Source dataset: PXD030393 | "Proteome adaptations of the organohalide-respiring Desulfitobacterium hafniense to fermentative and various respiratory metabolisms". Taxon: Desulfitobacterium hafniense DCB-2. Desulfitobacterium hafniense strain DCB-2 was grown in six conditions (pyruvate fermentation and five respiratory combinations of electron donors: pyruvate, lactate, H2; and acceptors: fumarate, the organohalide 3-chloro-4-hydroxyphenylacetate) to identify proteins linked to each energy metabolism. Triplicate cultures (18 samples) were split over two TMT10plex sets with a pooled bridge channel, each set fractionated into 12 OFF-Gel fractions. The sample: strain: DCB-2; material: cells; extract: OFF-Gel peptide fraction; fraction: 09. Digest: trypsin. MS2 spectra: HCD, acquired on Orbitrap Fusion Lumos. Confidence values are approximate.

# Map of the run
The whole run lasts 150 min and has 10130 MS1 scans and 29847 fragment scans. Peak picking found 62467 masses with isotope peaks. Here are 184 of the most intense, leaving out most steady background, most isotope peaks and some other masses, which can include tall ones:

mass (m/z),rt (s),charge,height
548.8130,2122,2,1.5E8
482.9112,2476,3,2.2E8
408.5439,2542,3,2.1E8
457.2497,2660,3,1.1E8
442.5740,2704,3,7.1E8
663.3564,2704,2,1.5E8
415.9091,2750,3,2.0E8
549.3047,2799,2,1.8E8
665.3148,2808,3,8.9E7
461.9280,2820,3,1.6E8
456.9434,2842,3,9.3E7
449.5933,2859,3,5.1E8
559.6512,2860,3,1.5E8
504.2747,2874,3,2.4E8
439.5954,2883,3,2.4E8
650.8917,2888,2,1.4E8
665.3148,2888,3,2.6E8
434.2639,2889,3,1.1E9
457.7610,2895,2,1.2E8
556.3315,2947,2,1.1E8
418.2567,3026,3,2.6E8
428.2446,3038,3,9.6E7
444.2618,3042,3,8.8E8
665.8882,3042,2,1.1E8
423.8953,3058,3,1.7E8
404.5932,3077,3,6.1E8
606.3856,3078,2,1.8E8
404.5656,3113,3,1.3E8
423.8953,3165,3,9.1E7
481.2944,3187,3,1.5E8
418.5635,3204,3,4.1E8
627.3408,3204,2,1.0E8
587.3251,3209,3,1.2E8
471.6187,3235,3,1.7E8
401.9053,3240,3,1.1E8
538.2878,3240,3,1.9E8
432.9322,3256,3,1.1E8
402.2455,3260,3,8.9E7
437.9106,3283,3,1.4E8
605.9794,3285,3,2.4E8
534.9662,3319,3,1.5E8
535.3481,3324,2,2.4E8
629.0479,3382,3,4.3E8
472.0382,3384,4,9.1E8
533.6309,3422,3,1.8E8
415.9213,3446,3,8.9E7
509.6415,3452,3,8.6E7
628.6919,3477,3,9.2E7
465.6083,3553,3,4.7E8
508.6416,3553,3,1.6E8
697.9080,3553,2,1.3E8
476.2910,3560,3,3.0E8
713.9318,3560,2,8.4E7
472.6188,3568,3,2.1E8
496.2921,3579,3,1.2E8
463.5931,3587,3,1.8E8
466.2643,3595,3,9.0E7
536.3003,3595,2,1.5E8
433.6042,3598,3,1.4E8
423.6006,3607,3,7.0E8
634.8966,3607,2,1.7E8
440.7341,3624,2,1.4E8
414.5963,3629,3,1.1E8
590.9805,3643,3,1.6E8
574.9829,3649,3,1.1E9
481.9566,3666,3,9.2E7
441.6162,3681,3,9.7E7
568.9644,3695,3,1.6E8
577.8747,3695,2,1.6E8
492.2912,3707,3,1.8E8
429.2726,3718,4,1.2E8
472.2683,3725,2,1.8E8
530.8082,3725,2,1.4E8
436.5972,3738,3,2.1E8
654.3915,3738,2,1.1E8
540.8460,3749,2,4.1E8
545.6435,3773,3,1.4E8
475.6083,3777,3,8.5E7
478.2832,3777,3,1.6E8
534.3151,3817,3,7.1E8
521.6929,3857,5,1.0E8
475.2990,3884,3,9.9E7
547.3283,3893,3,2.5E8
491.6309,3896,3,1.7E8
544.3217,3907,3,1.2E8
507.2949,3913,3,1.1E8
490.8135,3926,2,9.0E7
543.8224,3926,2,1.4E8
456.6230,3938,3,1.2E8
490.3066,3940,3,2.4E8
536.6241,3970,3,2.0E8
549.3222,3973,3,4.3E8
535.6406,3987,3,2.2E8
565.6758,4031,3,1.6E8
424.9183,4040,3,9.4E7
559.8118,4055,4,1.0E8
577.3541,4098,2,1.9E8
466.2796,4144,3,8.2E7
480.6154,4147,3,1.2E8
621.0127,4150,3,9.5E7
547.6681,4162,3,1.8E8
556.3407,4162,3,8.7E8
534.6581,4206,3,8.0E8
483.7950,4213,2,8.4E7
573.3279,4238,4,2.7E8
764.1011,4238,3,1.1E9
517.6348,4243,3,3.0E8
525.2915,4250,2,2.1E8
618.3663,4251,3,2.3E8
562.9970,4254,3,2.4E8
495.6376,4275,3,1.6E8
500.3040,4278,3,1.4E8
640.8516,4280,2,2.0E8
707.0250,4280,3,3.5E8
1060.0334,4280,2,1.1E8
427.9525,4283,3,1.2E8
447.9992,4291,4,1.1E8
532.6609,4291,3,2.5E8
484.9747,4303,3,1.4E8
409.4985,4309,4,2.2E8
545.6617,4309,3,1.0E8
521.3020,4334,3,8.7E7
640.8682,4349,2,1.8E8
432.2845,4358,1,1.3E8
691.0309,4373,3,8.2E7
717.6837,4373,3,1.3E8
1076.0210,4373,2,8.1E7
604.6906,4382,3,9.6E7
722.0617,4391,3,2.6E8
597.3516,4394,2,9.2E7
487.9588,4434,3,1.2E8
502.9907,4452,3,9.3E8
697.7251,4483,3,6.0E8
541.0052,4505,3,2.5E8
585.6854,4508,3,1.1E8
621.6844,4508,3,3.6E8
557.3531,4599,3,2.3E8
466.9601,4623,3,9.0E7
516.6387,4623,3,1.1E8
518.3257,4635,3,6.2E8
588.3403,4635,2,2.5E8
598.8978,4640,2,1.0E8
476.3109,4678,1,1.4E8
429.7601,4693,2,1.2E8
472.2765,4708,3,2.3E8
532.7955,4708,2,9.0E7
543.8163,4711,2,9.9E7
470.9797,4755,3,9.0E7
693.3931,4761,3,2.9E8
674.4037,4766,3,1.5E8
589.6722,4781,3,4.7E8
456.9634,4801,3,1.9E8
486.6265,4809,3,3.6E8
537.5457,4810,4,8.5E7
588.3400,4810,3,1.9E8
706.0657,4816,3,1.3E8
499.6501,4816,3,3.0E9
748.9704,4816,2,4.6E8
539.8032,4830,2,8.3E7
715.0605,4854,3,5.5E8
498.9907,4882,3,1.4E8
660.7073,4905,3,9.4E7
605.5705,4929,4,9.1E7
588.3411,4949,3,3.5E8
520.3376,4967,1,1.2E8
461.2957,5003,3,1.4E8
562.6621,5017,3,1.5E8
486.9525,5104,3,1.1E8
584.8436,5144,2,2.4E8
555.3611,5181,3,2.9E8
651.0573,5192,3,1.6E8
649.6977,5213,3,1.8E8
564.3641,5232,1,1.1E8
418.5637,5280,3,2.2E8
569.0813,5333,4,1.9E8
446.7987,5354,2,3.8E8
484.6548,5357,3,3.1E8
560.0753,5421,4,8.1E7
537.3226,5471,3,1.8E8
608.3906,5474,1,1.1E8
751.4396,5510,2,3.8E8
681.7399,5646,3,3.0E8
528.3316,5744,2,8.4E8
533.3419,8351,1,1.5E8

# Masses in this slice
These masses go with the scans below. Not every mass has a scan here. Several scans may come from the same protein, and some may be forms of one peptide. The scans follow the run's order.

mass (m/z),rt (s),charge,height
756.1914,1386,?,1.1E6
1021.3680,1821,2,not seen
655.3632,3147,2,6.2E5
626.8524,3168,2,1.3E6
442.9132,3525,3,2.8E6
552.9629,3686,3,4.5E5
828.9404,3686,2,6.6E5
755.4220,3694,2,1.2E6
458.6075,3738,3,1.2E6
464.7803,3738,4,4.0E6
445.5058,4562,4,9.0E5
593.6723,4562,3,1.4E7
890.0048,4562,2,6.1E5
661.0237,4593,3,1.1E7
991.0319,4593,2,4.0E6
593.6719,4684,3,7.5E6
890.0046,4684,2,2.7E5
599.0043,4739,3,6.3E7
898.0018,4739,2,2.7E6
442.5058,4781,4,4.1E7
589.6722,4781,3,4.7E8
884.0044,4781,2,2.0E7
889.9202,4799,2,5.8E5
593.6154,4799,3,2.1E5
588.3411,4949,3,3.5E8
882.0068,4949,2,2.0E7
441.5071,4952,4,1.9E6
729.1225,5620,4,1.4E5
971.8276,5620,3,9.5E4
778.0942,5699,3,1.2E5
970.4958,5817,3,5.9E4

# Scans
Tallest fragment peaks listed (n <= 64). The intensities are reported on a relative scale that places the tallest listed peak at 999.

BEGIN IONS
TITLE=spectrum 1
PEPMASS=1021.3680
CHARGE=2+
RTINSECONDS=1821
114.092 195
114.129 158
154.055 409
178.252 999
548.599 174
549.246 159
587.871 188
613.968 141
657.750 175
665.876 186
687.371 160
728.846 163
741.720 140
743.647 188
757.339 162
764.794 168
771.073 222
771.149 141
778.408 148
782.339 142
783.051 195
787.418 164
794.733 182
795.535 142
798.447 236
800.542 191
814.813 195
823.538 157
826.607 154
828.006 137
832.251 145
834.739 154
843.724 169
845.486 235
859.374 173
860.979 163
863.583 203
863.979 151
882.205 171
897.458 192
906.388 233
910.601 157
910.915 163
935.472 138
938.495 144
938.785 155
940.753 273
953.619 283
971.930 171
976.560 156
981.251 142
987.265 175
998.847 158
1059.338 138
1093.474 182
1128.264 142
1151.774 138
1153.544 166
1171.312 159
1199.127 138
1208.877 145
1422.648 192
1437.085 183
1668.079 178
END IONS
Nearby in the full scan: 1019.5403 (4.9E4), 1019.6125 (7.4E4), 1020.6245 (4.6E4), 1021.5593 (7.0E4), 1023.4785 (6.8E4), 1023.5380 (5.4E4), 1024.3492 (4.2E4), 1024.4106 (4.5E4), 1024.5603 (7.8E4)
Ion assignments: -
Ranking: no confident match

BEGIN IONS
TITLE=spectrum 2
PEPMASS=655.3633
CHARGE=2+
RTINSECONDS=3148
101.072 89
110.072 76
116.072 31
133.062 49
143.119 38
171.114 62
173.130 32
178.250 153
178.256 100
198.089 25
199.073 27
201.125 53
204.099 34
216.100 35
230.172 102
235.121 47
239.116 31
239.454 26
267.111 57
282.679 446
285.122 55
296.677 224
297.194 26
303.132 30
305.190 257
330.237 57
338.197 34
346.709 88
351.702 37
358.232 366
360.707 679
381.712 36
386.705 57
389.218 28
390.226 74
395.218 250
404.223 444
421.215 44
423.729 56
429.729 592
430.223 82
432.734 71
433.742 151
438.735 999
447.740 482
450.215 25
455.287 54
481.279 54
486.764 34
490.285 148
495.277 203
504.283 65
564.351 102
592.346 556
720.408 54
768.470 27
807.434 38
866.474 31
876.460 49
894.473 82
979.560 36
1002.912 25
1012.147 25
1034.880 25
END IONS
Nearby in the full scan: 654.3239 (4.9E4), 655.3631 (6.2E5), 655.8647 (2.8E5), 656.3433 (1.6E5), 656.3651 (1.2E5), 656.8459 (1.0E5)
Ion assignments:
133.062: y2
204.099: y3
358.232: b1
455.287: b2
592.346: b3
720.408: b4
807.434: b5
404.223: b5 2+
894.473: b6
447.740: b6 2+
504.283: b7 2+
395.218: b5-H2O 2+
876.460: b6-H2O
438.735: b6-H2O 2+
495.277: b7-H2O 2+
330.237: a1
564.351: a3
866.474: a6
143.119: int. VA-CO
171.114: int. VA
173.130: int. SI-CO
198.089: int. QS-H2O
201.125: int. SI
216.100: int. QS
235.121: int. PH
285.122: int. QSS-H2O
303.132: int. QSS
450.215: int. PHQS
101.072: Q immonium
110.072: H immonium
230.172: cleaved tag
Ranking:
1) [TMT6plex]-QPHQSSIVAGG: near certain
From: Hydrogen:quinone oxidoreductase (Dhaf_2742, B8FWF6)

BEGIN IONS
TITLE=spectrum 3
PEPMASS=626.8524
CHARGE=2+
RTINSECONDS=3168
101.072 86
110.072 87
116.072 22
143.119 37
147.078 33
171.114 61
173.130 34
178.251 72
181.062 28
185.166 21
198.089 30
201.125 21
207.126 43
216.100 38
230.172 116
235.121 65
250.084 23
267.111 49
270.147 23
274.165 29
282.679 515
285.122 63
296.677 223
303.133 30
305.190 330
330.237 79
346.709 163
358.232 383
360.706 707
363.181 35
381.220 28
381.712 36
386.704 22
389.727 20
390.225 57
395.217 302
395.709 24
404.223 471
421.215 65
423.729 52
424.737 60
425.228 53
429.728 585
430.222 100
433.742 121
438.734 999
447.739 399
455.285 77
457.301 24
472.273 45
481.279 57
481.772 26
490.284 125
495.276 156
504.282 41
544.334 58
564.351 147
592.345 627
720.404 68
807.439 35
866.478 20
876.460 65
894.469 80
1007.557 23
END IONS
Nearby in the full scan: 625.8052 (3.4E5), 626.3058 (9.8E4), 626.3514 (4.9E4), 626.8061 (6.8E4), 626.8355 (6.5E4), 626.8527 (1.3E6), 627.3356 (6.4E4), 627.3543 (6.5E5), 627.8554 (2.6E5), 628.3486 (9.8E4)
Compared with scan 2, the neutral mass is about 57.02 Da lighter. Recurring here: scan 2's b2, b3, b4, b5, b5 2+, b6, b6 2+ and b7 2+. Shifted by that mass: scan 2's y3 to 147.078 (y2 here).
Ion assignments:
147.078: y2
358.232: b1
455.285: b2
592.345: b3
720.404: b4
807.439: b5
404.223: b5 2+
894.469: b6
447.739: b6 2+
1007.557: b7
504.282: b7 2+
395.217: b5-H2O 2+
395.709: b5-NH3 2+
876.460: b6-H2O
438.734: b6-H2O 2+
495.276: b7-H2O 2+
330.237: a1
564.351: a3
866.478: a6
143.119: int. VA-CO
171.114: int. VA
173.130: int. SI-CO
198.089: int. QS-H2O
201.125: int. SI
207.126: int. PH-CO
216.100: int. QS
235.121: int. PH
285.122: int. QSS-H2O
303.133: int. QSS
363.181: int. PHQ
101.072: Q immonium
110.072: H immonium
230.172: cleaved tag
Ranking:
1) [TMT6plex]-QPHQSSIVAG: near certain
From: Hydrogen:quinone oxidoreductase (Dhaf_2742, B8FWF6)

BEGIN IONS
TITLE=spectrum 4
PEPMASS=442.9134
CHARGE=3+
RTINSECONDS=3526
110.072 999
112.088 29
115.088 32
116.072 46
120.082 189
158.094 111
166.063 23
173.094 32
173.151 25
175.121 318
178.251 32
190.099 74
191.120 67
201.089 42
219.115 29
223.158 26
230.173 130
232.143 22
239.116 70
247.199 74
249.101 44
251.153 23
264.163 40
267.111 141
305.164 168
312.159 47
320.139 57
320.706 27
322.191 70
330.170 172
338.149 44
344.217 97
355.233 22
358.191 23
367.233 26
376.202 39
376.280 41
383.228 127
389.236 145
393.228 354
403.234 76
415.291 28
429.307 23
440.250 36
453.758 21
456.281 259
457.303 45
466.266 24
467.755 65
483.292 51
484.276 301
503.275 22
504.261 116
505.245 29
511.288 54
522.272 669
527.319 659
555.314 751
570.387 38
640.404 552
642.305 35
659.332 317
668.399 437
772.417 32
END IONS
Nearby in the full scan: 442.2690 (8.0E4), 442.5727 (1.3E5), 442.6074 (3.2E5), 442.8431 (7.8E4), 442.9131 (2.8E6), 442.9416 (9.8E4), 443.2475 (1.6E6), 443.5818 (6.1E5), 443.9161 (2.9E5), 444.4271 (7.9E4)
Ion assignments:
175.121: y1
322.191: y2
393.228: y3
522.272: y4
659.332: y5
330.170: y5 2+
772.417: y6
383.228: b1
484.276: b2
555.314: b3
668.399: b4
403.234: b5 2+
467.755: b6 2+
503.275: b7 2+
158.094: y1-NH3
305.164: y2-NH3
376.202: y3-NH3
504.261: y4-H2O
505.245: y4-NH3
642.305: y5-NH3
466.266: b2-H2O
355.233: a1
456.281: a2
527.319: a3
640.404: a4
173.094: int. TA
191.120: int. AF-CO
201.089: int. EA
219.115: int. AF
223.158: int. LH-CO
239.116: int. HE-CO
249.101: int. HE-H2O
251.153: int. LH
267.111: int. HE
320.139: int. HEA-H2O
338.149: int. HEA
110.072: H immonium
112.088: R-NH3 immonium
120.082: F immonium
230.173: cleaved tag
Ranking:
1) [TMT6plex]-H[Oxidation]TALHEAFR: likely
From: Cell division protein FtsZ (ftsZ, B8FT51), if the peptide is right

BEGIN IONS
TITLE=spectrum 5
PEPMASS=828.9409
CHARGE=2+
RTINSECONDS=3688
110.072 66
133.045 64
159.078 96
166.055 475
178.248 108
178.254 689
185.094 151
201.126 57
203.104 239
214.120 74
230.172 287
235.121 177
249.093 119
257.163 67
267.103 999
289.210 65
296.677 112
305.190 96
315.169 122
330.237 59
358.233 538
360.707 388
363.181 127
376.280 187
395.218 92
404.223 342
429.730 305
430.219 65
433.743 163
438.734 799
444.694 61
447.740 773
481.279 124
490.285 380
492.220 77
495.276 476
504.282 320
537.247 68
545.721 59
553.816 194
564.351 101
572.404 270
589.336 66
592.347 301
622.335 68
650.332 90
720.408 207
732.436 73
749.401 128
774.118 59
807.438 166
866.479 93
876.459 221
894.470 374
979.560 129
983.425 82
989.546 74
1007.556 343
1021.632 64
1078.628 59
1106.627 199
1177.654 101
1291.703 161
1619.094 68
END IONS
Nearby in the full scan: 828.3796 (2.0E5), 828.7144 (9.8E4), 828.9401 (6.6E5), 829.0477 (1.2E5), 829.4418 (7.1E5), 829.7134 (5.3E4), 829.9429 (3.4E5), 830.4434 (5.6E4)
Against scan 2, the neutral mass is about 347.16 Da heavier. Recurring here: that scan's b1, b3, b4, b5, b6 and b7 2+.
Ion assignments:
166.055: y1
267.103: y2
650.332: y13 2+
358.233: b1
592.347: b3
720.408: b4
807.438: b5
894.470: b6
1007.556: b7
504.282: b7 2+
1106.627: b8
553.816: b8 2+
1177.654: b9
589.336: b9 2+
1291.703: b11
203.104: y2-CH4SO
249.093: y2-H2O
876.459: b6-H2O
989.546: b7-H2O
495.276: b7-H2O 2+
330.237: a1
564.351: a3
866.479: a6
979.560: a7
1078.628: a8
201.126: int. SI
214.120: int. GGV
235.121: int. PH
315.169: int. GGVT
363.181: int. PHQ
537.247: int. PHQSS
110.072: H immonium
230.172: cleaved tag
Ranking:
1) [TMT6plex]-QPHQSSIVAGGVTM[Oxidation]: near certain
From: Hydrogen:quinone oxidoreductase (Dhaf_2742, B8FWF6)

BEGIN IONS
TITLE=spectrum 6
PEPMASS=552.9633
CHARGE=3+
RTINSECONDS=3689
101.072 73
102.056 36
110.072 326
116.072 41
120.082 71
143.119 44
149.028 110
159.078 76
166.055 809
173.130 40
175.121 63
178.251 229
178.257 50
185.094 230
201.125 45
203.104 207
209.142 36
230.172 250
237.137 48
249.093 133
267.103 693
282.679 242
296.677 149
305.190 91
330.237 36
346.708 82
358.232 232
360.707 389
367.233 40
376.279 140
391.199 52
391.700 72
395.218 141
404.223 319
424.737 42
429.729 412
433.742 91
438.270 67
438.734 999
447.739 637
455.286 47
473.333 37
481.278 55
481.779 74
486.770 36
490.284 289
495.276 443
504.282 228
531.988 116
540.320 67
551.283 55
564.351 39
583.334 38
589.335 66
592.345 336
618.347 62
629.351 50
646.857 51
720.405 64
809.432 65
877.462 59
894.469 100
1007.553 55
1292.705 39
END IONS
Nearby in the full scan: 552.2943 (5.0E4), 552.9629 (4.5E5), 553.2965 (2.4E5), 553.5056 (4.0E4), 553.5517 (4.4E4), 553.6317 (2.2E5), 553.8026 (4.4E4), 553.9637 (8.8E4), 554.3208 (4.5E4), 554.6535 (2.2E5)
The same neutral mass as scan 5, in a different charge state and at about the same time. The peaks in common include scan 5's b3, b4, b6, b7, b7 2+, b9 2+, y1 and y2.
Ion assignments:
166.055: y1
267.103: y2
358.232: b1
455.286: b2
592.345: b3
296.677: b3 2+
720.405: b4
360.707: b4 2+
404.223: b5 2+
894.469: b6
447.739: b6 2+
1007.553: b7
504.282: b7 2+
589.335: b9 2+
102.056: y1-CH4SO
203.104: y2-CH4SO
249.093: y2-H2O
395.218: b5-H2O 2+
438.734: b6-H2O 2+
495.276: b7-H2O 2+
330.237: a1
564.351: a3
173.130: int. SI-CO
201.125: int. SI
101.072: Q immonium
110.072: H immonium
230.172: cleaved tag
Ranking:
1) [TMT6plex]-QPHQSSIVAGGVTM[Oxidation]: near certain
From: Hydrogen:quinone oxidoreductase (Dhaf_2742, B8FWF6)

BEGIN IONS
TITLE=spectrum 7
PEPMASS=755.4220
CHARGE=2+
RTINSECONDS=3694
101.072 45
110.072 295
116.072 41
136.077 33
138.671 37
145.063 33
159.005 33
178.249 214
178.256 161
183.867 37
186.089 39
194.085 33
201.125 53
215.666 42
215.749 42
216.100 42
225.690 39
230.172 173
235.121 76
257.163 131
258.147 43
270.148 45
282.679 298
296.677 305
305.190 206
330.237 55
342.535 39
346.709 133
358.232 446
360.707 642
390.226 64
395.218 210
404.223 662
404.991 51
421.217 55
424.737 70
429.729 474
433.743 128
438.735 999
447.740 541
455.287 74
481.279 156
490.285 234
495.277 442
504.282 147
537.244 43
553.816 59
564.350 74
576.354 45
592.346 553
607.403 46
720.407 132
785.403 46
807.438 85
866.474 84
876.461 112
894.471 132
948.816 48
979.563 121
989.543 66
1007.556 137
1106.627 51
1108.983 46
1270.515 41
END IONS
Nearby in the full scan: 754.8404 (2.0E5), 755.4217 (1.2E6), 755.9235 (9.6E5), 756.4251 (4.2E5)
Against scan 2, the neutral mass is about 200.12 Da heavier. The peaks in common include scan 2's b1, b2, b3, b4, b5, b6, b6 2+ and b7 2+.
Ion assignments:
358.232: b1
455.287: b2
592.346: b3
720.407: b4
807.438: b5
894.471: b6
447.740: b6 2+
1007.556: b7
504.282: b7 2+
1106.627: b8
553.816: b8 2+
201.125: y2-H2O
258.147: y3-H2O
876.461: b6-H2O
438.735: b6-H2O 2+
989.543: b7-H2O
495.277: b7-H2O 2+
330.237: a1
564.350: a3
866.474: a6
979.563: a7
186.089: int. AGG
216.100: int. QS
235.121: int. PH
537.244: int. PHQSS
101.072: Q immonium
110.072: H immonium
230.172: cleaved tag
Ranking:
1) [TMT6plex]-QPHQSSIVAGGVT: near certain
From: Hydrogen:quinone oxidoreductase (Dhaf_2742, B8FWF6)

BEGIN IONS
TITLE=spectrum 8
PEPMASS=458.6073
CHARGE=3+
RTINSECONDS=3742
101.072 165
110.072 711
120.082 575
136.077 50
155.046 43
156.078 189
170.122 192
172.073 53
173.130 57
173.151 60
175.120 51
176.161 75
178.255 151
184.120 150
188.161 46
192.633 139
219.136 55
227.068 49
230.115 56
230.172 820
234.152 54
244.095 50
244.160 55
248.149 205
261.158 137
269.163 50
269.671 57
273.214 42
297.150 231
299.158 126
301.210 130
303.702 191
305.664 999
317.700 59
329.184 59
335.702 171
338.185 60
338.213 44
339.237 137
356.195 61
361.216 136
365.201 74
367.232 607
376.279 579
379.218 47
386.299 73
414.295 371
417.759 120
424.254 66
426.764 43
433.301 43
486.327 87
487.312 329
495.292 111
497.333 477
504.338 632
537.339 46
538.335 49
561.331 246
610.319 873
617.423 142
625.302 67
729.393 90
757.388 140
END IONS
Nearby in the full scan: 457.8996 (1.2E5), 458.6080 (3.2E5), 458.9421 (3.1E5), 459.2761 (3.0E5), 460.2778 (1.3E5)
Ion assignments:
376.279: y1
504.338: y2
617.423: y3
367.232: b1
184.120: b1 2+
495.292: b2
248.149: b2 2+
610.319: b3
305.664: b3 2+
757.388: b4
486.327: y2-H2O
487.312: y2-NH3
244.160: y2-NH3 2+
297.150: b3-NH3 2+
339.237: a1
729.393: a4
244.095: int. QD
101.072: Q immonium
110.072: H immonium
120.082: F immonium
230.172: cleaved tag
Ranking:
1) [TMT6plex]-HQDFIQK[TMT6plex]: near certain
From: FAD linked oxidase domain protein (Dhaf_4383, B8FVI6)

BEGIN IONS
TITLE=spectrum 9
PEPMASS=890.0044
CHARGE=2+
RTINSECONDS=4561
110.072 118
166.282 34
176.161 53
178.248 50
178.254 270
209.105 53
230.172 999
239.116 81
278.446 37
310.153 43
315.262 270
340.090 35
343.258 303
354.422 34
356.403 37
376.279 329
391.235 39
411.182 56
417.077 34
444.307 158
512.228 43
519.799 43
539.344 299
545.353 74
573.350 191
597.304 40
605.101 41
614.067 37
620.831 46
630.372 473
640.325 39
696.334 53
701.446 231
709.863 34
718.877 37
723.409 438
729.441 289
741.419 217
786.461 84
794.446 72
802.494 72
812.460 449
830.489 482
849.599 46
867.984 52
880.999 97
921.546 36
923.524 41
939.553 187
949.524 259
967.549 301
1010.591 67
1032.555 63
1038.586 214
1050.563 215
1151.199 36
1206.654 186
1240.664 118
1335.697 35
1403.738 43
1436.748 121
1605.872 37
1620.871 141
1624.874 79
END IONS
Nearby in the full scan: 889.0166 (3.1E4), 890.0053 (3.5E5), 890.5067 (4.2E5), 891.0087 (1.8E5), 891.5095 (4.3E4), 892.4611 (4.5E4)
Ion assignments:
376.279: y1
539.344: y2
741.419: y3
812.460: y4
949.524: y5
1050.563: y6
1206.654: y8
1335.697: y9
1436.748: y10
718.877: y10 2+
343.258: b1
444.307: b2
573.350: b3
630.372: b4
729.441: b5
830.489: b6
967.549: b7
1038.586: b8
519.799: b8 2+
1240.664: b9
620.831: b9 2+
1403.738: b10
723.409: y3-H2O
794.446: y4-H2O
1032.555: y6-H2O
315.262: a1
545.353: a3
701.446: a5
802.494: a6
939.553: a7
1010.591: a8
880.999: precursor-H2O 2+
209.105: int. HA
239.116: int. TH
310.153: int. THA
411.182: int. HAW[Oxidation]
512.228: int. THAW[Oxidation]
110.072: H immonium
230.172: cleaved tag
Ranking:
1) [TMT6plex]-ITEGVTHAW[Oxidation]YK[TMT6plex]: very likely
From: Hydrogen:quinone oxidoreductase (Dhaf_2742, B8FWF6)

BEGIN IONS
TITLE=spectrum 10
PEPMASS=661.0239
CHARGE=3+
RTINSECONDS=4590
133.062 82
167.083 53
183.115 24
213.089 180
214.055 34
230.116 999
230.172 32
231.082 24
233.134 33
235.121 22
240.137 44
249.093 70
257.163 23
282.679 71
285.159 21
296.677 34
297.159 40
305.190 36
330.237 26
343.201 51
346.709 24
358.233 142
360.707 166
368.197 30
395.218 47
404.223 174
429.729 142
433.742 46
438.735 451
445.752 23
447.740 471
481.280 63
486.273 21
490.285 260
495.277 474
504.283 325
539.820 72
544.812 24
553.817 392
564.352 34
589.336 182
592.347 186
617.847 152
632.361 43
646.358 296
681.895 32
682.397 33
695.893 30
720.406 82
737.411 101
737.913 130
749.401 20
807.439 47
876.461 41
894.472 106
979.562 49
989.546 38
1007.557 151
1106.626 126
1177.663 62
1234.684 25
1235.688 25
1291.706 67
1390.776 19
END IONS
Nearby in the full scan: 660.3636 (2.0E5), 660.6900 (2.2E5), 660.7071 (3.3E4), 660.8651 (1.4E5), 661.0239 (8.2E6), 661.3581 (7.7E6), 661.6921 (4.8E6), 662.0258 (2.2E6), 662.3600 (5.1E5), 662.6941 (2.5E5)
Relative to scan 6, this peptide measures about 324.18 Da heavier. Shared peaks include that scan's b4, b4 2+, b5 2+, b6, b6 2+, b7, b7 2+ and b9 2+.
Ion assignments:
133.062: y1
230.116: y2
343.201: y3
358.233: b1
592.347: b3
296.677: b3 2+
720.406: b4
360.707: b4 2+
807.439: b5
404.223: b5 2+
894.472: b6
447.740: b6 2+
1007.557: b7
504.283: b7 2+
1106.626: b8
553.817: b8 2+
1177.663: b9
589.336: b9 2+
1234.684: b10
617.847: b10 2+
1291.706: b11
646.358: b11 2+
1390.776: b12
695.893: b12 2+
213.089: y2-NH3
395.218: b5-H2O 2+
438.735: b6-H2O 2+
989.546: b7-H2O
495.277: b7-H2O 2+
544.812: b8-H2O 2+
737.411: b13-H2O 2+
330.237: a1
564.352: a3
979.562: a7
231.082: int. TM[Oxidation]-H2O
235.121: int. PH
249.093: int. TM[Oxidation]
285.159: int. VAGG
230.172: cleaved tag
737.913: b13-H2O 2+ M+1
1235.688: b10 M+1
Ranking:
1) [TMT6plex]-QPHQSSIVAGGVTM[Oxidation]LPN: near certain
From: Hydrogen:quinone oxidoreductase (Dhaf_2742, B8FWF6)

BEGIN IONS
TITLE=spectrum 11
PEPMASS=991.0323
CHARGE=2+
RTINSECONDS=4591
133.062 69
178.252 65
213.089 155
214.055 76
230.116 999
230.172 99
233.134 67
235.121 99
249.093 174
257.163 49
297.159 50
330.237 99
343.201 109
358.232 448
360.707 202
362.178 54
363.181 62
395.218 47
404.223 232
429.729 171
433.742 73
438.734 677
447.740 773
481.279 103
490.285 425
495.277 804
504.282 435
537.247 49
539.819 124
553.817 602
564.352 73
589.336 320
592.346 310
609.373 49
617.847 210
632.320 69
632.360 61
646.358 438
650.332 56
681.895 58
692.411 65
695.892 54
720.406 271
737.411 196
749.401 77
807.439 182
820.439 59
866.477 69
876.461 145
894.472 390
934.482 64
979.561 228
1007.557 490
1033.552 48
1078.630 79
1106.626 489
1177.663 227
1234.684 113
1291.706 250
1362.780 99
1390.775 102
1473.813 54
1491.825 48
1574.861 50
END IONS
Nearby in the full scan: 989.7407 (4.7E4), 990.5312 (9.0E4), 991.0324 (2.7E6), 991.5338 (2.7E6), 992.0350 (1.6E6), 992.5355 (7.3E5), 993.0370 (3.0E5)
Same neutral mass as scan 10, in a different charge state and at about the same time. Shared peaks include that scan's b10 2+, b11, b11 2+, b12, b12 2+, y1, y2 and y3.
Ion assignments:
133.062: y1
230.116: y2
343.201: y3
358.232: b1
592.346: b3
720.406: b4
807.439: b5
894.472: b6
1007.557: b7
1106.626: b8
553.817: b8 2+
1177.663: b9
589.336: b9 2+
1234.684: b10
617.847: b10 2+
1291.706: b11
646.358: b11 2+
1390.775: b12
695.892: b12 2+
1491.825: b13
213.089: y2-NH3
1473.813: b13-H2O
737.411: b13-H2O 2+
1574.861: b14-CH4SO
330.237: a1
564.352: a3
692.411: a4
866.477: a6
979.561: a7
1078.630: a8
1362.780: a12
235.121: int. PH
249.093: int. TM[Oxidation]
362.178: int. TM[Oxidation]L
363.181: int. PHQ
537.247: int. PHQSS
650.332: int. PHQSSI
230.172: cleaved tag
Ranking:
1) [TMT6plex]-QPHQSSIVAGGVTM[Oxidation]LPN: near certain
From: Hydrogen:quinone oxidoreductase (Dhaf_2742, B8FWF6)

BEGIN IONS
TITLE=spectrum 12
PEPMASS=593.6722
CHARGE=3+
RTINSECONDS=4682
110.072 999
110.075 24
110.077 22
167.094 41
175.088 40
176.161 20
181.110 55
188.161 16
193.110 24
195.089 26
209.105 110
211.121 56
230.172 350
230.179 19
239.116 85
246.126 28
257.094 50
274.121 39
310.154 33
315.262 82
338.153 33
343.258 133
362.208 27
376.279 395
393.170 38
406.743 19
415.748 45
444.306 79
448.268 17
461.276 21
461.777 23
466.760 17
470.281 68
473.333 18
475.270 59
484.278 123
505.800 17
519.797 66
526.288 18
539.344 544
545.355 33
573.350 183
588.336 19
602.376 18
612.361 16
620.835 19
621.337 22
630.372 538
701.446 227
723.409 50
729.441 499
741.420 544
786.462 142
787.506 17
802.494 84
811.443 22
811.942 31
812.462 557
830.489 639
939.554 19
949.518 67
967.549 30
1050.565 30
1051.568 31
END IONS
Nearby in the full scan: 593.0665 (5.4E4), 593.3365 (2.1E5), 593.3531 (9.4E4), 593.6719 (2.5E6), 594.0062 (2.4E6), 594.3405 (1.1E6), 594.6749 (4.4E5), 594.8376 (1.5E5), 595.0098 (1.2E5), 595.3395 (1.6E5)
The same neutral mass as scan 9, in a different charge state, but 2 min later. The peaks in common include scan 9's b8 2+, b9 2+, y1, y2, y3, y4, y5 and y6.
Ion assignments:
376.279: y1
539.344: y2
741.420: y3
812.462: y4
949.518: y5
1050.565: y6
343.258: b1
444.306: b2
573.350: b3
630.372: b4
729.441: b5
830.489: b6
967.549: b7
484.278: b7 2+
519.797: b8 2+
620.835: b9 2+
723.409: y3-H2O
612.361: b4-H2O
475.270: b7-H2O 2+
315.262: a1
545.355: a3
602.376: a4
701.446: a5
802.494: a6
939.554: a7
181.110: int. HA-CO
209.105: int. HA
211.121: int. TH-CO
239.116: int. TH
246.126: int. AW[Oxidation]-CO
274.121: int. AW[Oxidation]
310.154: int. THA
110.072: H immonium
230.172: cleaved tag
621.337: b9 2+ M+1
1051.568: y6 M+1
Ranking:
1) [TMT6plex]-ITEGVTHAW[Oxidation]YK[TMT6plex]: very likely
From: Hydrogen:quinone oxidoreductase (Dhaf_2742, B8FWF6)

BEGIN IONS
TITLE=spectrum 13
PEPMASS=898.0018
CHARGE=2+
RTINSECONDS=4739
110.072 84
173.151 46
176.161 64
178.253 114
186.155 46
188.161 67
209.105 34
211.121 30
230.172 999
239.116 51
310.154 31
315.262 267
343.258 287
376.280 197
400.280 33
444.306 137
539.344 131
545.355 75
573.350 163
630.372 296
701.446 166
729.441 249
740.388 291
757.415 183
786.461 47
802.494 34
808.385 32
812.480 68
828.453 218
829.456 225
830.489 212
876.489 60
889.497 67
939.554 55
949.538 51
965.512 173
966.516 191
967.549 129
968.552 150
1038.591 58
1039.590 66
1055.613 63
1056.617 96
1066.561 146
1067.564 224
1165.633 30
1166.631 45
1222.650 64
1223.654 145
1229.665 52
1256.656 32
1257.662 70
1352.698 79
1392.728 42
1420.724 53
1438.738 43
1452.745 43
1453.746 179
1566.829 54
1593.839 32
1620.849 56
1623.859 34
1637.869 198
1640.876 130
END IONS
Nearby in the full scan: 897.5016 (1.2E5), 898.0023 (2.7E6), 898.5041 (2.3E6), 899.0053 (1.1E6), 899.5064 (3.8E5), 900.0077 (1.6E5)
Compared with scan 12, this peptide measures about 15.99 Da heavier. The peaks in common include that scan's b2, b3, b4, b5, b6, b7, y1 and y2. Shifted by that mass: scan 12's y3 to 757.415, y4 to 828.453, y5 to 965.512, y6 to 1066.561.
Ion assignments:
376.280: y1
539.344: y2
757.415: y3
828.453: y4
965.512: y5
1066.561: y6
1165.633: y7
1222.650: y8
1452.745: y10
343.258: b1
444.306: b2
573.350: b3
630.372: b4
729.441: b5
830.489: b6
967.549: b7
1038.591: b8
1256.656: b9
740.388: y3-NH3
812.480: b6-H2O
949.538: b7-H2O
315.262: a1
545.355: a3
701.446: a5
802.494: a6
939.554: a7
209.105: int. HA
211.121: int. TH-CO
239.116: int. TH
310.154: int. THA
110.072: H immonium
230.172: cleaved tag
829.456: y4 M+1
966.516: y5 M+1
968.552: b7 M+1
1039.590: b8 M+1
Ranking:
1) [TMT6plex]-ITEGVTHAW[Dioxidation]YK[TMT6plex]: very likely
From: Hydrogen:quinone oxidoreductase (Dhaf_2742, B8FWF6)

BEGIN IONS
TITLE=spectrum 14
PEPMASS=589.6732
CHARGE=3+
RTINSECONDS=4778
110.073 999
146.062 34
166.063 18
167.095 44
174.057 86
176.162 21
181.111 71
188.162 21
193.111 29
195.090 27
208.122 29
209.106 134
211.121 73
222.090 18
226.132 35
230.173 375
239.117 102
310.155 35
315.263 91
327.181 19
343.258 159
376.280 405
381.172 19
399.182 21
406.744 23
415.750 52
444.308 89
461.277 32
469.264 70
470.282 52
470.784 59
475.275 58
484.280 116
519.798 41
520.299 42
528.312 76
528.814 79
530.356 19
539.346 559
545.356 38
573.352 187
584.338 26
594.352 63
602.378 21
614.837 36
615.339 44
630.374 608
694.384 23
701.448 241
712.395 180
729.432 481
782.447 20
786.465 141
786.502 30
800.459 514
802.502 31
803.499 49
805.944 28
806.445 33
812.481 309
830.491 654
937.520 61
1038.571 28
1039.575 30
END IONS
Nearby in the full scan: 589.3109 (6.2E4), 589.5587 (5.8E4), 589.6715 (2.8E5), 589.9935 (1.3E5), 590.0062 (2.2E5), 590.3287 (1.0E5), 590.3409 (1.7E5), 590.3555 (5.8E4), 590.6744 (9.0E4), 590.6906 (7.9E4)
Compared with scan 9, the neutral mass is about 12.00 Da lighter. Shared peaks include scan 9's b1, b2, b3, b4, b6, b8 2+, y1 and y2. Shifted by that mass, divided by the ion's charge: that scan's b9 2+ to 614.837, y4 to 800.459, y5 to 937.520.
Ion assignments:
376.280: y1
539.346: y2
800.459: y4
937.520: y5
469.264: y5 2+
343.258: b1
444.308: b2
573.352: b3
630.374: b4
830.491: b6
484.280: b7 2+
519.798: b8 2+
614.837: b9 2+
712.395: y3-NH3
782.447: y4-H2O
812.481: b6-H2O
475.275: b7-H2O 2+
315.263: a1
545.356: a3
602.378: a4
802.502: a6
181.111: int. HA-CO
209.106: int. HA
211.121: int. TH-CO
239.117: int. TH
310.155: int. THA
399.182: int. HAW[Trp->Kynurenin]
110.073: H immonium
230.173: cleaved tag
520.299: b8 2+ M+1
615.339: b9 2+ M+1
Ranking:
1) [TMT6plex]-ITEGVTHAW[Trp->Kynurenin]YK[TMT6plex]: very likely
From: Hydrogen:quinone oxidoreductase (Dhaf_2742, B8FWF6)

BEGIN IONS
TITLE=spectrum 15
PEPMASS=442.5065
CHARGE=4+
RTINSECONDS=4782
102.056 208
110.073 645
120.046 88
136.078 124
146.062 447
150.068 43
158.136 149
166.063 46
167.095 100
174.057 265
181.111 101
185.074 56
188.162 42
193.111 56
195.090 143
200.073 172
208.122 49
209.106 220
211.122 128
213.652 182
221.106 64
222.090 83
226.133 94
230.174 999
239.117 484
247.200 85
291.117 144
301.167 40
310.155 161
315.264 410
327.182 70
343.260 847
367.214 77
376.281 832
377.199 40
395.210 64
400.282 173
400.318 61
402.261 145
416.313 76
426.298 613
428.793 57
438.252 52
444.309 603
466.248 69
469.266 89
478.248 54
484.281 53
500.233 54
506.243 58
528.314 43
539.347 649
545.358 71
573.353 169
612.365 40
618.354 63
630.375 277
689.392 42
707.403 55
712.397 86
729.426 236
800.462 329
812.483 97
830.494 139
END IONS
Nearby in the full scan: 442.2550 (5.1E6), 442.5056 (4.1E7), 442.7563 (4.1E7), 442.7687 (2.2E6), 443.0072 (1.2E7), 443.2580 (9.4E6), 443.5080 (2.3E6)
The same neutral mass as scan 14, in a different charge state and at about the same time. Shared peaks include scan 14's b3, b4, b6, b7 2+, y1, y2, y4 and y5 2+.
Ion assignments:
376.281: y1
539.347: y2
729.426: y3
800.462: y4
469.266: y5 2+
343.260: b1
444.309: b2
573.353: b3
630.375: b4
830.494: b6
484.281: b7 2+
712.397: y3-NH3
426.298: b2-H2O
612.365: b4-H2O
812.483: b6-H2O
315.264: a1
416.313: a2
545.358: a3
438.252: precursor-NH3 4+
181.111: int. HA-CO
209.106: int. HA
211.122: int. TH-CO
221.106: int. TH-H2O
239.117: int. TH
310.155: int. THA
395.210: int. GVTH
500.233: int. THAW[Trp->Kynurenin]
102.056: E immonium
110.073: H immonium
136.078: Y immonium
230.174: cleaved tag
Ranking:
1) [TMT6plex]-ITEGVTHAW[Trp->Kynurenin]YK[TMT6plex]: very likely
From: Hydrogen:quinone oxidoreductase (Dhaf_2742, B8FWF6)

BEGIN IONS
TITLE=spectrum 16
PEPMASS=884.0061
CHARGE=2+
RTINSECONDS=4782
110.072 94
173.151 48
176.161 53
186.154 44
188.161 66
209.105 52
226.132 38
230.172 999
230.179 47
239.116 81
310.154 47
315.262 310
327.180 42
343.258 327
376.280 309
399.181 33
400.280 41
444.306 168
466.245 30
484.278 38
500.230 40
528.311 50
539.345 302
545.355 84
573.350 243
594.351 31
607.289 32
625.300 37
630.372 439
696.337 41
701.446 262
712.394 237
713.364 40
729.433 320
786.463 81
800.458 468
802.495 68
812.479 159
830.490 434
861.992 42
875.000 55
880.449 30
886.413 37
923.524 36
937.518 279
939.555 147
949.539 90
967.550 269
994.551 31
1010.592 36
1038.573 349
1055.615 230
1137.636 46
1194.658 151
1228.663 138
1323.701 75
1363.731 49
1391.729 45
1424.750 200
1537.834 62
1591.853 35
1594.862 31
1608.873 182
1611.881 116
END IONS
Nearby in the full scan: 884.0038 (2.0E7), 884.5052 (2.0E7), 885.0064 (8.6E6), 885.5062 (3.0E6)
The same neutral mass as scan 14, in a different charge state and at about the same time. Shared peaks include scan 14's b3, b4, b6, b7 2+, y1, y2, y4 and y5.
Ion assignments:
376.280: y1
539.345: y2
800.458: y4
937.518: y5
1137.636: y7
1194.658: y8
1323.701: y9
1424.750: y10
343.258: b1
444.306: b2
573.350: b3
630.372: b4
830.490: b6
967.550: b7
484.278: b7 2+
1228.663: b9
1391.729: b10
712.394: y3-NH3
812.479: b6-H2O
949.539: b7-H2O
315.262: a1
545.355: a3
802.495: a6
939.555: a7
1363.731: a10
875.000: precursor-H2O 2+
209.105: int. HA
239.116: int. TH
310.154: int. THA
399.181: int. HAW[Trp->Kynurenin]
500.230: int. THAW[Trp->Kynurenin]
110.072: H immonium
230.172: cleaved tag
Ranking:
1) [TMT6plex]-ITEGVTHAW[Trp->Kynurenin]YK[TMT6plex]: very likely
From: Hydrogen:quinone oxidoreductase (Dhaf_2742, B8FWF6)

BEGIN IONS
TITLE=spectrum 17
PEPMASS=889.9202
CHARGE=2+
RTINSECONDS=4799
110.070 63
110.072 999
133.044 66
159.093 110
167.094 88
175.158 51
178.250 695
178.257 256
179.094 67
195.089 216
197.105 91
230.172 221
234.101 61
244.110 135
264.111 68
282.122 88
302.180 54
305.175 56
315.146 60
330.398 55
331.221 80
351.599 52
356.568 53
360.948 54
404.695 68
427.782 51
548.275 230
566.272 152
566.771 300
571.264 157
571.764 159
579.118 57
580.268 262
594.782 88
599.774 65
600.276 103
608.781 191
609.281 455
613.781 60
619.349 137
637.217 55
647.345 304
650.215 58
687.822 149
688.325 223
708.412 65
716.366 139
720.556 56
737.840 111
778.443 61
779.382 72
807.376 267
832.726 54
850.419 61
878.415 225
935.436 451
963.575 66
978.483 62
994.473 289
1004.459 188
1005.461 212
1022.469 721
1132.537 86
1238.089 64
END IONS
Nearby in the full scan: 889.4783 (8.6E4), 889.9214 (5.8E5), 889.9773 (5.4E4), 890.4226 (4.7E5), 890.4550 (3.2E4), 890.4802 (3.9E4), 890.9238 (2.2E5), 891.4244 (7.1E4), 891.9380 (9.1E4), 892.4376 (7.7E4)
Ion assignments:
331.221: b1
548.275: b3
647.345: b4
807.376: b5
878.415: b6
935.436: b7
1022.469: b8
580.268: b9 2+
608.781: b10 2+
1004.459: b8-H2O
571.264: b9-H2O 2+
599.774: b10-H2O 2+
619.349: a4
779.382: a5
850.419: a6
994.473: a8
167.094: int. HG-CO
195.089: int. HG
244.110: int. GW
264.111: int. GSH-H2O
282.122: int. GSH
315.146: int. GWA
110.072: H immonium
133.044: C(cam) immonium
159.093: W immonium
230.172: cleaved tag
571.764: b9-H2O 2+ M+1
1005.461: b8-H2O M+1
Ranking:
1) [TMT6plex]-TC[Carbamidomethyl]GVC[Carbamidomethyl]AGSHGWASSL: near certain
From: Hydrogen:quinone oxidoreductase (Dhaf_2742, B8FWF6)

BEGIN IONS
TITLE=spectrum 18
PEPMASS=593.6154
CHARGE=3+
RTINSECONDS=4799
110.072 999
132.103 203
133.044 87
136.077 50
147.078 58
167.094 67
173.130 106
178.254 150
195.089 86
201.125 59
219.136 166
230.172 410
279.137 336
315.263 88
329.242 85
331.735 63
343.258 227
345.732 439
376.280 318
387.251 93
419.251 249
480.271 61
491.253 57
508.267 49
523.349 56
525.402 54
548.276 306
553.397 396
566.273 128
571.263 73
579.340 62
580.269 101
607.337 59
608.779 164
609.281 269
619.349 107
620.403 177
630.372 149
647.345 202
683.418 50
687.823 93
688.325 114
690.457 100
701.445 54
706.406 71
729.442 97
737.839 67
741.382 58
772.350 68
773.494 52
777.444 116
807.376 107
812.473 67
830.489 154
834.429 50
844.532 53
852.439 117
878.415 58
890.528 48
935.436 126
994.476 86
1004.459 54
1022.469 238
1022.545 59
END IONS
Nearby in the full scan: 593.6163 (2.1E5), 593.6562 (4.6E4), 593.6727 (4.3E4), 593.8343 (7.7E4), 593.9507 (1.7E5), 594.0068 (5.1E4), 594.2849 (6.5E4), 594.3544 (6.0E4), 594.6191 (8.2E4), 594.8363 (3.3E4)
Same neutral mass as scan 17, in a different charge state and at about the same time. Shared peaks include that scan's b3, b4, b5, b6, b7, b8, b9 2+ and b10 2+.
Ion assignments:
132.103: y1
219.136: y2
491.253: b2
548.276: b3
647.345: b4
807.376: b5
878.415: b6
935.436: b7
1022.469: b8
580.269: b9 2+
608.779: b10 2+
201.125: y2-H2O
1004.459: b8-H2O
571.263: b9-H2O 2+
619.349: a4
994.476: a8
110.072: H immonium
133.044: C(cam) immonium
230.172: cleaved tag
Ranking:
1) [TMT6plex]-TC[Carbamidomethyl]GVC[Carbamidomethyl]AGSHGWASSL: near certain
From: Hydrogen:quinone oxidoreductase (Dhaf_2742, B8FWF6)

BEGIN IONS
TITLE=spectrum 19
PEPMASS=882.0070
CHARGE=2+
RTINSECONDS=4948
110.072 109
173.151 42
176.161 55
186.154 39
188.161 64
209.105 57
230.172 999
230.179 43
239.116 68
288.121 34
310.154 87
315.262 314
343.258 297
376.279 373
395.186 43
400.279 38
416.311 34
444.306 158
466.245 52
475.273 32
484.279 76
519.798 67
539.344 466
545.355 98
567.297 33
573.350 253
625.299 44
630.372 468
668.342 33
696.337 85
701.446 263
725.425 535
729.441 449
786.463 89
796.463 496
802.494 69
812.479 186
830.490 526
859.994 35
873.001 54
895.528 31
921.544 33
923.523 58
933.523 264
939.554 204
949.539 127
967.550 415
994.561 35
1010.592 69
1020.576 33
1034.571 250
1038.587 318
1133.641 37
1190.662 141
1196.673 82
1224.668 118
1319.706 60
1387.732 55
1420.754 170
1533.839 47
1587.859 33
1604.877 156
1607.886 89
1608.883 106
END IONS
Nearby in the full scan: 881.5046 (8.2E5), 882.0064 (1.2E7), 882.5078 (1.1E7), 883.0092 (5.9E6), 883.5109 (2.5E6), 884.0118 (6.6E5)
Relative to scan 15, the neutral mass is about 4.00 Da lighter. The peaks in common include scan 15's b1, b2, b3, b4, b6, b7 2+, y1 and y2. Moved by the same mass: that scan's y3 to 725.425, y4 to 796.463.
Ion assignments:
376.279: y1
539.344: y2
725.425: y3
796.463: y4
933.523: y5
1034.571: y6
1133.641: y7
1190.662: y8
1319.706: y9
1420.754: y10
343.258: b1
444.306: b2
573.350: b3
630.372: b4
729.441: b5
830.490: b6
967.550: b7
484.279: b7 2+
1038.587: b8
519.798: b8 2+
1224.668: b9
1387.732: b10
812.479: b6-H2O
949.539: b7-H2O
475.273: b7-H2O 2+
1020.576: b8-H2O
315.262: a1
416.311: a2
545.355: a3
701.446: a5
802.494: a6
939.554: a7
1010.592: a8
1196.673: a9
873.001: precursor-H2O 2+
209.105: int. HA
239.116: int. TH
288.121: int. TEG
310.154: int. THA
395.186: int. HAW
110.072: H immonium
230.172: cleaved tag
Ranking:
1) [TMT6plex]-ITEGVTHAWYK[TMT6plex]: near certain
From: Hydrogen:quinone oxidoreductase (Dhaf_2742, B8FWF6)

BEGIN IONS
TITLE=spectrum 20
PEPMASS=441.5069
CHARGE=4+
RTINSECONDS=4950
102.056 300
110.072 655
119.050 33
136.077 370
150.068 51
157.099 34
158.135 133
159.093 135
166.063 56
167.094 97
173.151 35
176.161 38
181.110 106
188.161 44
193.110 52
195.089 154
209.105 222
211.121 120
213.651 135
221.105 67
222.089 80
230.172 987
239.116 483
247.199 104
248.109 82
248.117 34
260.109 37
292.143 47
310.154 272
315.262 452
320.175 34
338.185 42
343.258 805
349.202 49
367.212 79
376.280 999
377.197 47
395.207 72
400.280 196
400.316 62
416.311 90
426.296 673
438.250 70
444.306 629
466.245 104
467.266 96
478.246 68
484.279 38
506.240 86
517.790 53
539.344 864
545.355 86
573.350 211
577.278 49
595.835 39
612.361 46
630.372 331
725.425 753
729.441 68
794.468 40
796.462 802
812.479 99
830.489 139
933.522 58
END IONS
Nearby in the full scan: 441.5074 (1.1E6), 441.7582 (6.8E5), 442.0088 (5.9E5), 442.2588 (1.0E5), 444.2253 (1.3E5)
The same neutral mass as scan 19, in a different charge state and at about the same time. Recurring here: scan 19's b5, b6, b7 2+, y1, y2, y3, y4 and y5.
Ion assignments:
376.280: y1
539.344: y2
725.425: y3
796.462: y4
933.522: y5
467.266: y5 2+
517.790: y6 2+
595.835: y8 2+
343.258: b1
444.306: b2
573.350: b3
630.372: b4
729.441: b5
830.489: b6
484.279: b7 2+
426.296: b2-H2O
612.361: b4-H2O
812.479: b6-H2O
315.262: a1
416.311: a2
545.355: a3
157.099: int. GV
181.110: int. HA-CO
209.105: int. HA
211.121: int. TH-CO
221.105: int. TH-H2O
239.116: int. TH
292.143: int. THA-H2O
310.154: int. THA
320.175: int. VTH-H2O
338.185: int. VTH
395.207: int. GVTH
102.056: E immonium
110.072: H immonium
136.077: Y immonium
159.093: W immonium
230.172: cleaved tag
Ranking:
1) [TMT6plex]-ITEGVTHAWYK[TMT6plex]: near certain
From: Hydrogen:quinone oxidoreductase (Dhaf_2742, B8FWF6)

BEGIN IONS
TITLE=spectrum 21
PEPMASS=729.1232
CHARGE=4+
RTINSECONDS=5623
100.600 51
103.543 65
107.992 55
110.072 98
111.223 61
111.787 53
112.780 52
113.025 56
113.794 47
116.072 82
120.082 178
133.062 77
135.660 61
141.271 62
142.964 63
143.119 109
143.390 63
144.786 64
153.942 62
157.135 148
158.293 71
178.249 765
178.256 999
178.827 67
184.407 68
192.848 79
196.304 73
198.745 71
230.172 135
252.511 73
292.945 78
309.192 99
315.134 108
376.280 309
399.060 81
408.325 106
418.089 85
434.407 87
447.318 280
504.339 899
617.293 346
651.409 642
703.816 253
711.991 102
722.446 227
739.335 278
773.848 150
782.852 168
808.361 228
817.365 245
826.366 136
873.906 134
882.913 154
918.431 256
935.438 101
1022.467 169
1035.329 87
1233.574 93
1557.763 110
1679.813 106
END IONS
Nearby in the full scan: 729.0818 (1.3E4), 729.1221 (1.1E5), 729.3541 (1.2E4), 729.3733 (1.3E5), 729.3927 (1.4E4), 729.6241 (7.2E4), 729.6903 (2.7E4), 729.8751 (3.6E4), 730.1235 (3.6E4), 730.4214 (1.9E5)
Ion assignments:
376.280: y1
447.318: y2
504.339: y3
651.409: y4
722.446: y5
935.438: b7
1022.467: b8
703.816: b11 2+
739.335: b12 2+
782.852: b13 2+
826.366: b14 2+
882.913: b15 2+
918.431: b16 2+
773.848: b13-H2O 2+
817.365: b14-H2O 2+
873.906: b15-H2O 2+
315.134: int. DQA
110.072: H immonium
120.082: F immonium
230.172: cleaved tag
Ranking:
1) [TMT6plex]-TC[Carbamidomethyl]GVC[Carbamidomethyl]AGSHGW[Trp->Kynurenin]ASSLALDQAFGAK[TMT6plex]: very likely
From: Hydrogen:quinone oxidoreductase (Dhaf_2742, B8FWF6)

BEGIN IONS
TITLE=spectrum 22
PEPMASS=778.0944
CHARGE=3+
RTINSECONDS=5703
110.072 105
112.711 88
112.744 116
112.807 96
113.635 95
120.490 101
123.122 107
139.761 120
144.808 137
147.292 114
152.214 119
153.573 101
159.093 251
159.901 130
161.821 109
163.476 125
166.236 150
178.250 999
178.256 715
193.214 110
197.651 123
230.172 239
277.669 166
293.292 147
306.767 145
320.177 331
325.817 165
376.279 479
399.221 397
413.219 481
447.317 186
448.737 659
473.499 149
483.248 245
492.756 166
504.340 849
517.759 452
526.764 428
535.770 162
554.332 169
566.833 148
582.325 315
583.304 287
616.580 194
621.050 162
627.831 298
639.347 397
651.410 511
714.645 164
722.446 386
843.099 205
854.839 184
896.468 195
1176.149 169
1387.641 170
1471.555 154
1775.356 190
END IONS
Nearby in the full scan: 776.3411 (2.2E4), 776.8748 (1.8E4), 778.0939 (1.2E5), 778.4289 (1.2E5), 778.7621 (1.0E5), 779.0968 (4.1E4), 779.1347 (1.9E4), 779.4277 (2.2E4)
Against scan 21, this peptide measures about 581.20 Da lighter. Shared peaks include that scan's y1, y2, y3, y4 and y5. Moved by the same mass, divided by the ion's charge: scan 21's b11 2+ to 413.219 (b6 2+ here), b12 2+ to 448.737 (b7 2+ here), b14 2+ to 535.770 (b9 2+ here), b16 2+ to 627.831 (b11 2+ here).
Ion assignments:
376.279: y1
447.317: y2
504.340: y3
651.410: y4
722.446: y5
582.325: b4
639.347: b5
320.177: b5 2+
413.219: b6 2+
896.468: b7
448.737: b7 2+
535.770: b9 2+
627.831: b11 2+
483.248: b8-H2O 2+
526.764: b9-H2O 2+
583.304: b10-H2O 2+
554.332: a4
110.072: H immonium
159.093: W immonium
230.172: cleaved tag
Ranking:
1) [TMT6plex]-AGSHGWASSLALDQAFGAK[TMT6plex]: near certain
From: Hydrogen:quinone oxidoreductase (Dhaf_2742, B8FWF6)

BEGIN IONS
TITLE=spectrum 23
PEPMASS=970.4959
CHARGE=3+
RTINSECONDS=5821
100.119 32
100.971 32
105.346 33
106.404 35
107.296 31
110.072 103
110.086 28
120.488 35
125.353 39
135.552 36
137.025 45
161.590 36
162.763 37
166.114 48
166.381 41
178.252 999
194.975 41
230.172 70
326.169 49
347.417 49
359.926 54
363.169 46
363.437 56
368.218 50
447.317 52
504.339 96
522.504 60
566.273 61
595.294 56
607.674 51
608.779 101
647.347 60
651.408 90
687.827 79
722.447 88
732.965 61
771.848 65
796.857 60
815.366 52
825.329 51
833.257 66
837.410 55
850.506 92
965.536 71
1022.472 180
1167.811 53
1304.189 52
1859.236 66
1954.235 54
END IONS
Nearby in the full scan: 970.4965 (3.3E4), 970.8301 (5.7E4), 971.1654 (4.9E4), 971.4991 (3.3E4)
Against scan 21, this peptide measures about 4.00 Da lighter. Recurring here: scan 21's b8, y2, y3, y4 and y5.
Ion assignments:
447.317: y2
504.339: y3
651.408: y4
722.447: y5
850.506: y6
965.536: y7
647.347: b4
1022.472: b8
608.779: b10 2+
771.848: b13-H2O 2+
815.366: b14-H2O 2+
110.072: H immonium
230.172: cleaved tag
Ranking:
1) [TMT6plex]-TC[Carbamidomethyl]GVC[Carbamidomethyl]AGSHGWASSLALDQAFGAK[TMT6plex]: very likely
From: Hydrogen:quinone oxidoreductase (Dhaf_2742, B8FWF6)

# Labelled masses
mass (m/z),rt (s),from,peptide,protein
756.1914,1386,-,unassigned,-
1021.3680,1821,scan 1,unassigned,-
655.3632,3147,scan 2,[TMT6plex]-QPHQSSIVAGG,Hydrogen:quinone oxidoreductase (B8FWF6)
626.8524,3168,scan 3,[TMT6plex]-QPHQSSIVAG,Hydrogen:quinone oxidoreductase (B8FWF6)
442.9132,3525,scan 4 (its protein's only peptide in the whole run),[TMT6plex]-H[Oxidation]TALHEAFR (uncertain),"ftsZ, if the peptide is right (rests on one peptide)"
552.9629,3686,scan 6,[TMT6plex]-QPHQSSIVAGGVTM[Oxidation],Hydrogen:quinone oxidoreductase (B8FWF6)
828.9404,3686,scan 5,[TMT6plex]-QPHQSSIVAGGVTM[Oxidation],Hydrogen:quinone oxidoreductase (B8FWF6)
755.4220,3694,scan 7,[TMT6plex]-QPHQSSIVAGGVT,Hydrogen:quinone oxidoreductase (B8FWF6)
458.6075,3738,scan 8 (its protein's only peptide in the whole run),[TMT6plex]-HQDFIQK[TMT6plex],FAD linked oxidase domain protein (B8FVI6) (rests on one peptide)
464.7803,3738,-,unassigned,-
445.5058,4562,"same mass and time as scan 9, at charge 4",[TMT6plex]-ITEGVTHAW[Oxidation]YK[TMT6plex],Hydrogen:quinone oxidoreductase (B8FWF6)
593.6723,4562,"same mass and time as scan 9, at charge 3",[TMT6plex]-ITEGVTHAW[Oxidation]YK[TMT6plex],Hydrogen:quinone oxidoreductase (B8FWF6)
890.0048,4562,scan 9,[TMT6plex]-ITEGVTHAW[Oxidation]YK[TMT6plex],Hydrogen:quinone oxidoreductase (B8FWF6)
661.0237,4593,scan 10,[TMT6plex]-QPHQSSIVAGGVTM[Oxidation]LPN,Hydrogen:quinone oxidoreductase (B8FWF6)
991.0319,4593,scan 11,[TMT6plex]-QPHQSSIVAGGVTM[Oxidation]LPN,Hydrogen:quinone oxidoreductase (B8FWF6)
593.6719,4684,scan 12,[TMT6plex]-ITEGVTHAW[Oxidation]YK[TMT6plex],Hydrogen:quinone oxidoreductase (B8FWF6)
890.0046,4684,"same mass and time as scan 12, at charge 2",[TMT6plex]-ITEGVTHAW[Oxidation]YK[TMT6plex],Hydrogen:quinone oxidoreductase (B8FWF6)
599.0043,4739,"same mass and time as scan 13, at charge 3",[TMT6plex]-ITEGVTHAW[Dioxidation]YK[TMT6plex],Hydrogen:quinone oxidoreductase (B8FWF6)
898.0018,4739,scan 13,[TMT6plex]-ITEGVTHAW[Dioxidation]YK[TMT6plex],Hydrogen:quinone oxidoreductase (B8FWF6)
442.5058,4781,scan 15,[TMT6plex]-ITEGVTHAW[Trp->Kynurenin]YK[TMT6plex],Hydrogen:quinone oxidoreductase (B8FWF6)
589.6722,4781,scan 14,[TMT6plex]-ITEGVTHAW[Trp->Kynurenin]YK[TMT6plex],Hydrogen:quinone oxidoreductase (B8FWF6)
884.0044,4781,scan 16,[TMT6plex]-ITEGVTHAW[Trp->Kynurenin]YK[TMT6plex],Hydrogen:quinone oxidoreductase (B8FWF6)
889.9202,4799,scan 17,[TMT6plex]-TC[Carbamidomethyl]GVC[Carbamidomethyl]AGSHGWASSL,Hydrogen:quinone oxidoreductase (B8FWF6)
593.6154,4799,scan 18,[TMT6plex]-TC[Carbamidomethyl]GVC[Carbamidomethyl]AGSHGWASSL,Hydrogen:quinone oxidoreductase (B8FWF6)
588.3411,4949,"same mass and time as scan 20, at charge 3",[TMT6plex]-ITEGVTHAWYK[TMT6plex],Hydrogen:quinone oxidoreductase (B8FWF6)
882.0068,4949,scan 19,[TMT6plex]-ITEGVTHAWYK[TMT6plex],Hydrogen:quinone oxidoreductase (B8FWF6)
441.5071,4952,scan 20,[TMT6plex]-ITEGVTHAWYK[TMT6plex],Hydrogen:quinone oxidoreductase (B8FWF6)
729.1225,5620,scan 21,[TMT6plex]-TC[Carbamidomethyl]GVC[Carbamidomethyl]AGSHGW[Trp->Kynurenin]ASSLALDQAFGAK[TMT6plex],Hydrogen:quinone oxidoreductase (B8FWF6)
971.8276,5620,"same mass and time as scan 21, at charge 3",[TMT6plex]-TC[Carbamidomethyl]GVC[Carbamidomethyl]AGSHGW[Trp->Kynurenin]ASSLALDQAFGAK[TMT6plex],Hydrogen:quinone oxidoreductase (B8FWF6)
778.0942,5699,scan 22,[TMT6plex]-AGSHGWASSLALDQAFGAK[TMT6plex],Hydrogen:quinone oxidoreductase (B8FWF6)
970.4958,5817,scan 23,[TMT6plex]-TC[Carbamidomethyl]GVC[Carbamidomethyl]AGSHGWASSLALDQAFGAK[TMT6plex],Hydrogen:quinone oxidoreductase (B8FWF6)

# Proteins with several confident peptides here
- Scans 2, 3, 5, 6, 7, 9, 10, 11, 12, 13, 14, 15, 16, 17, 18, 19, 20, 21, 22 and 23: 9 peptides of Hydrogen:quinone oxidoreductase (Dhaf_2742, B8FWF6). These scans cover residues 59-82, 195-211 and 298-308 of its 518 residues.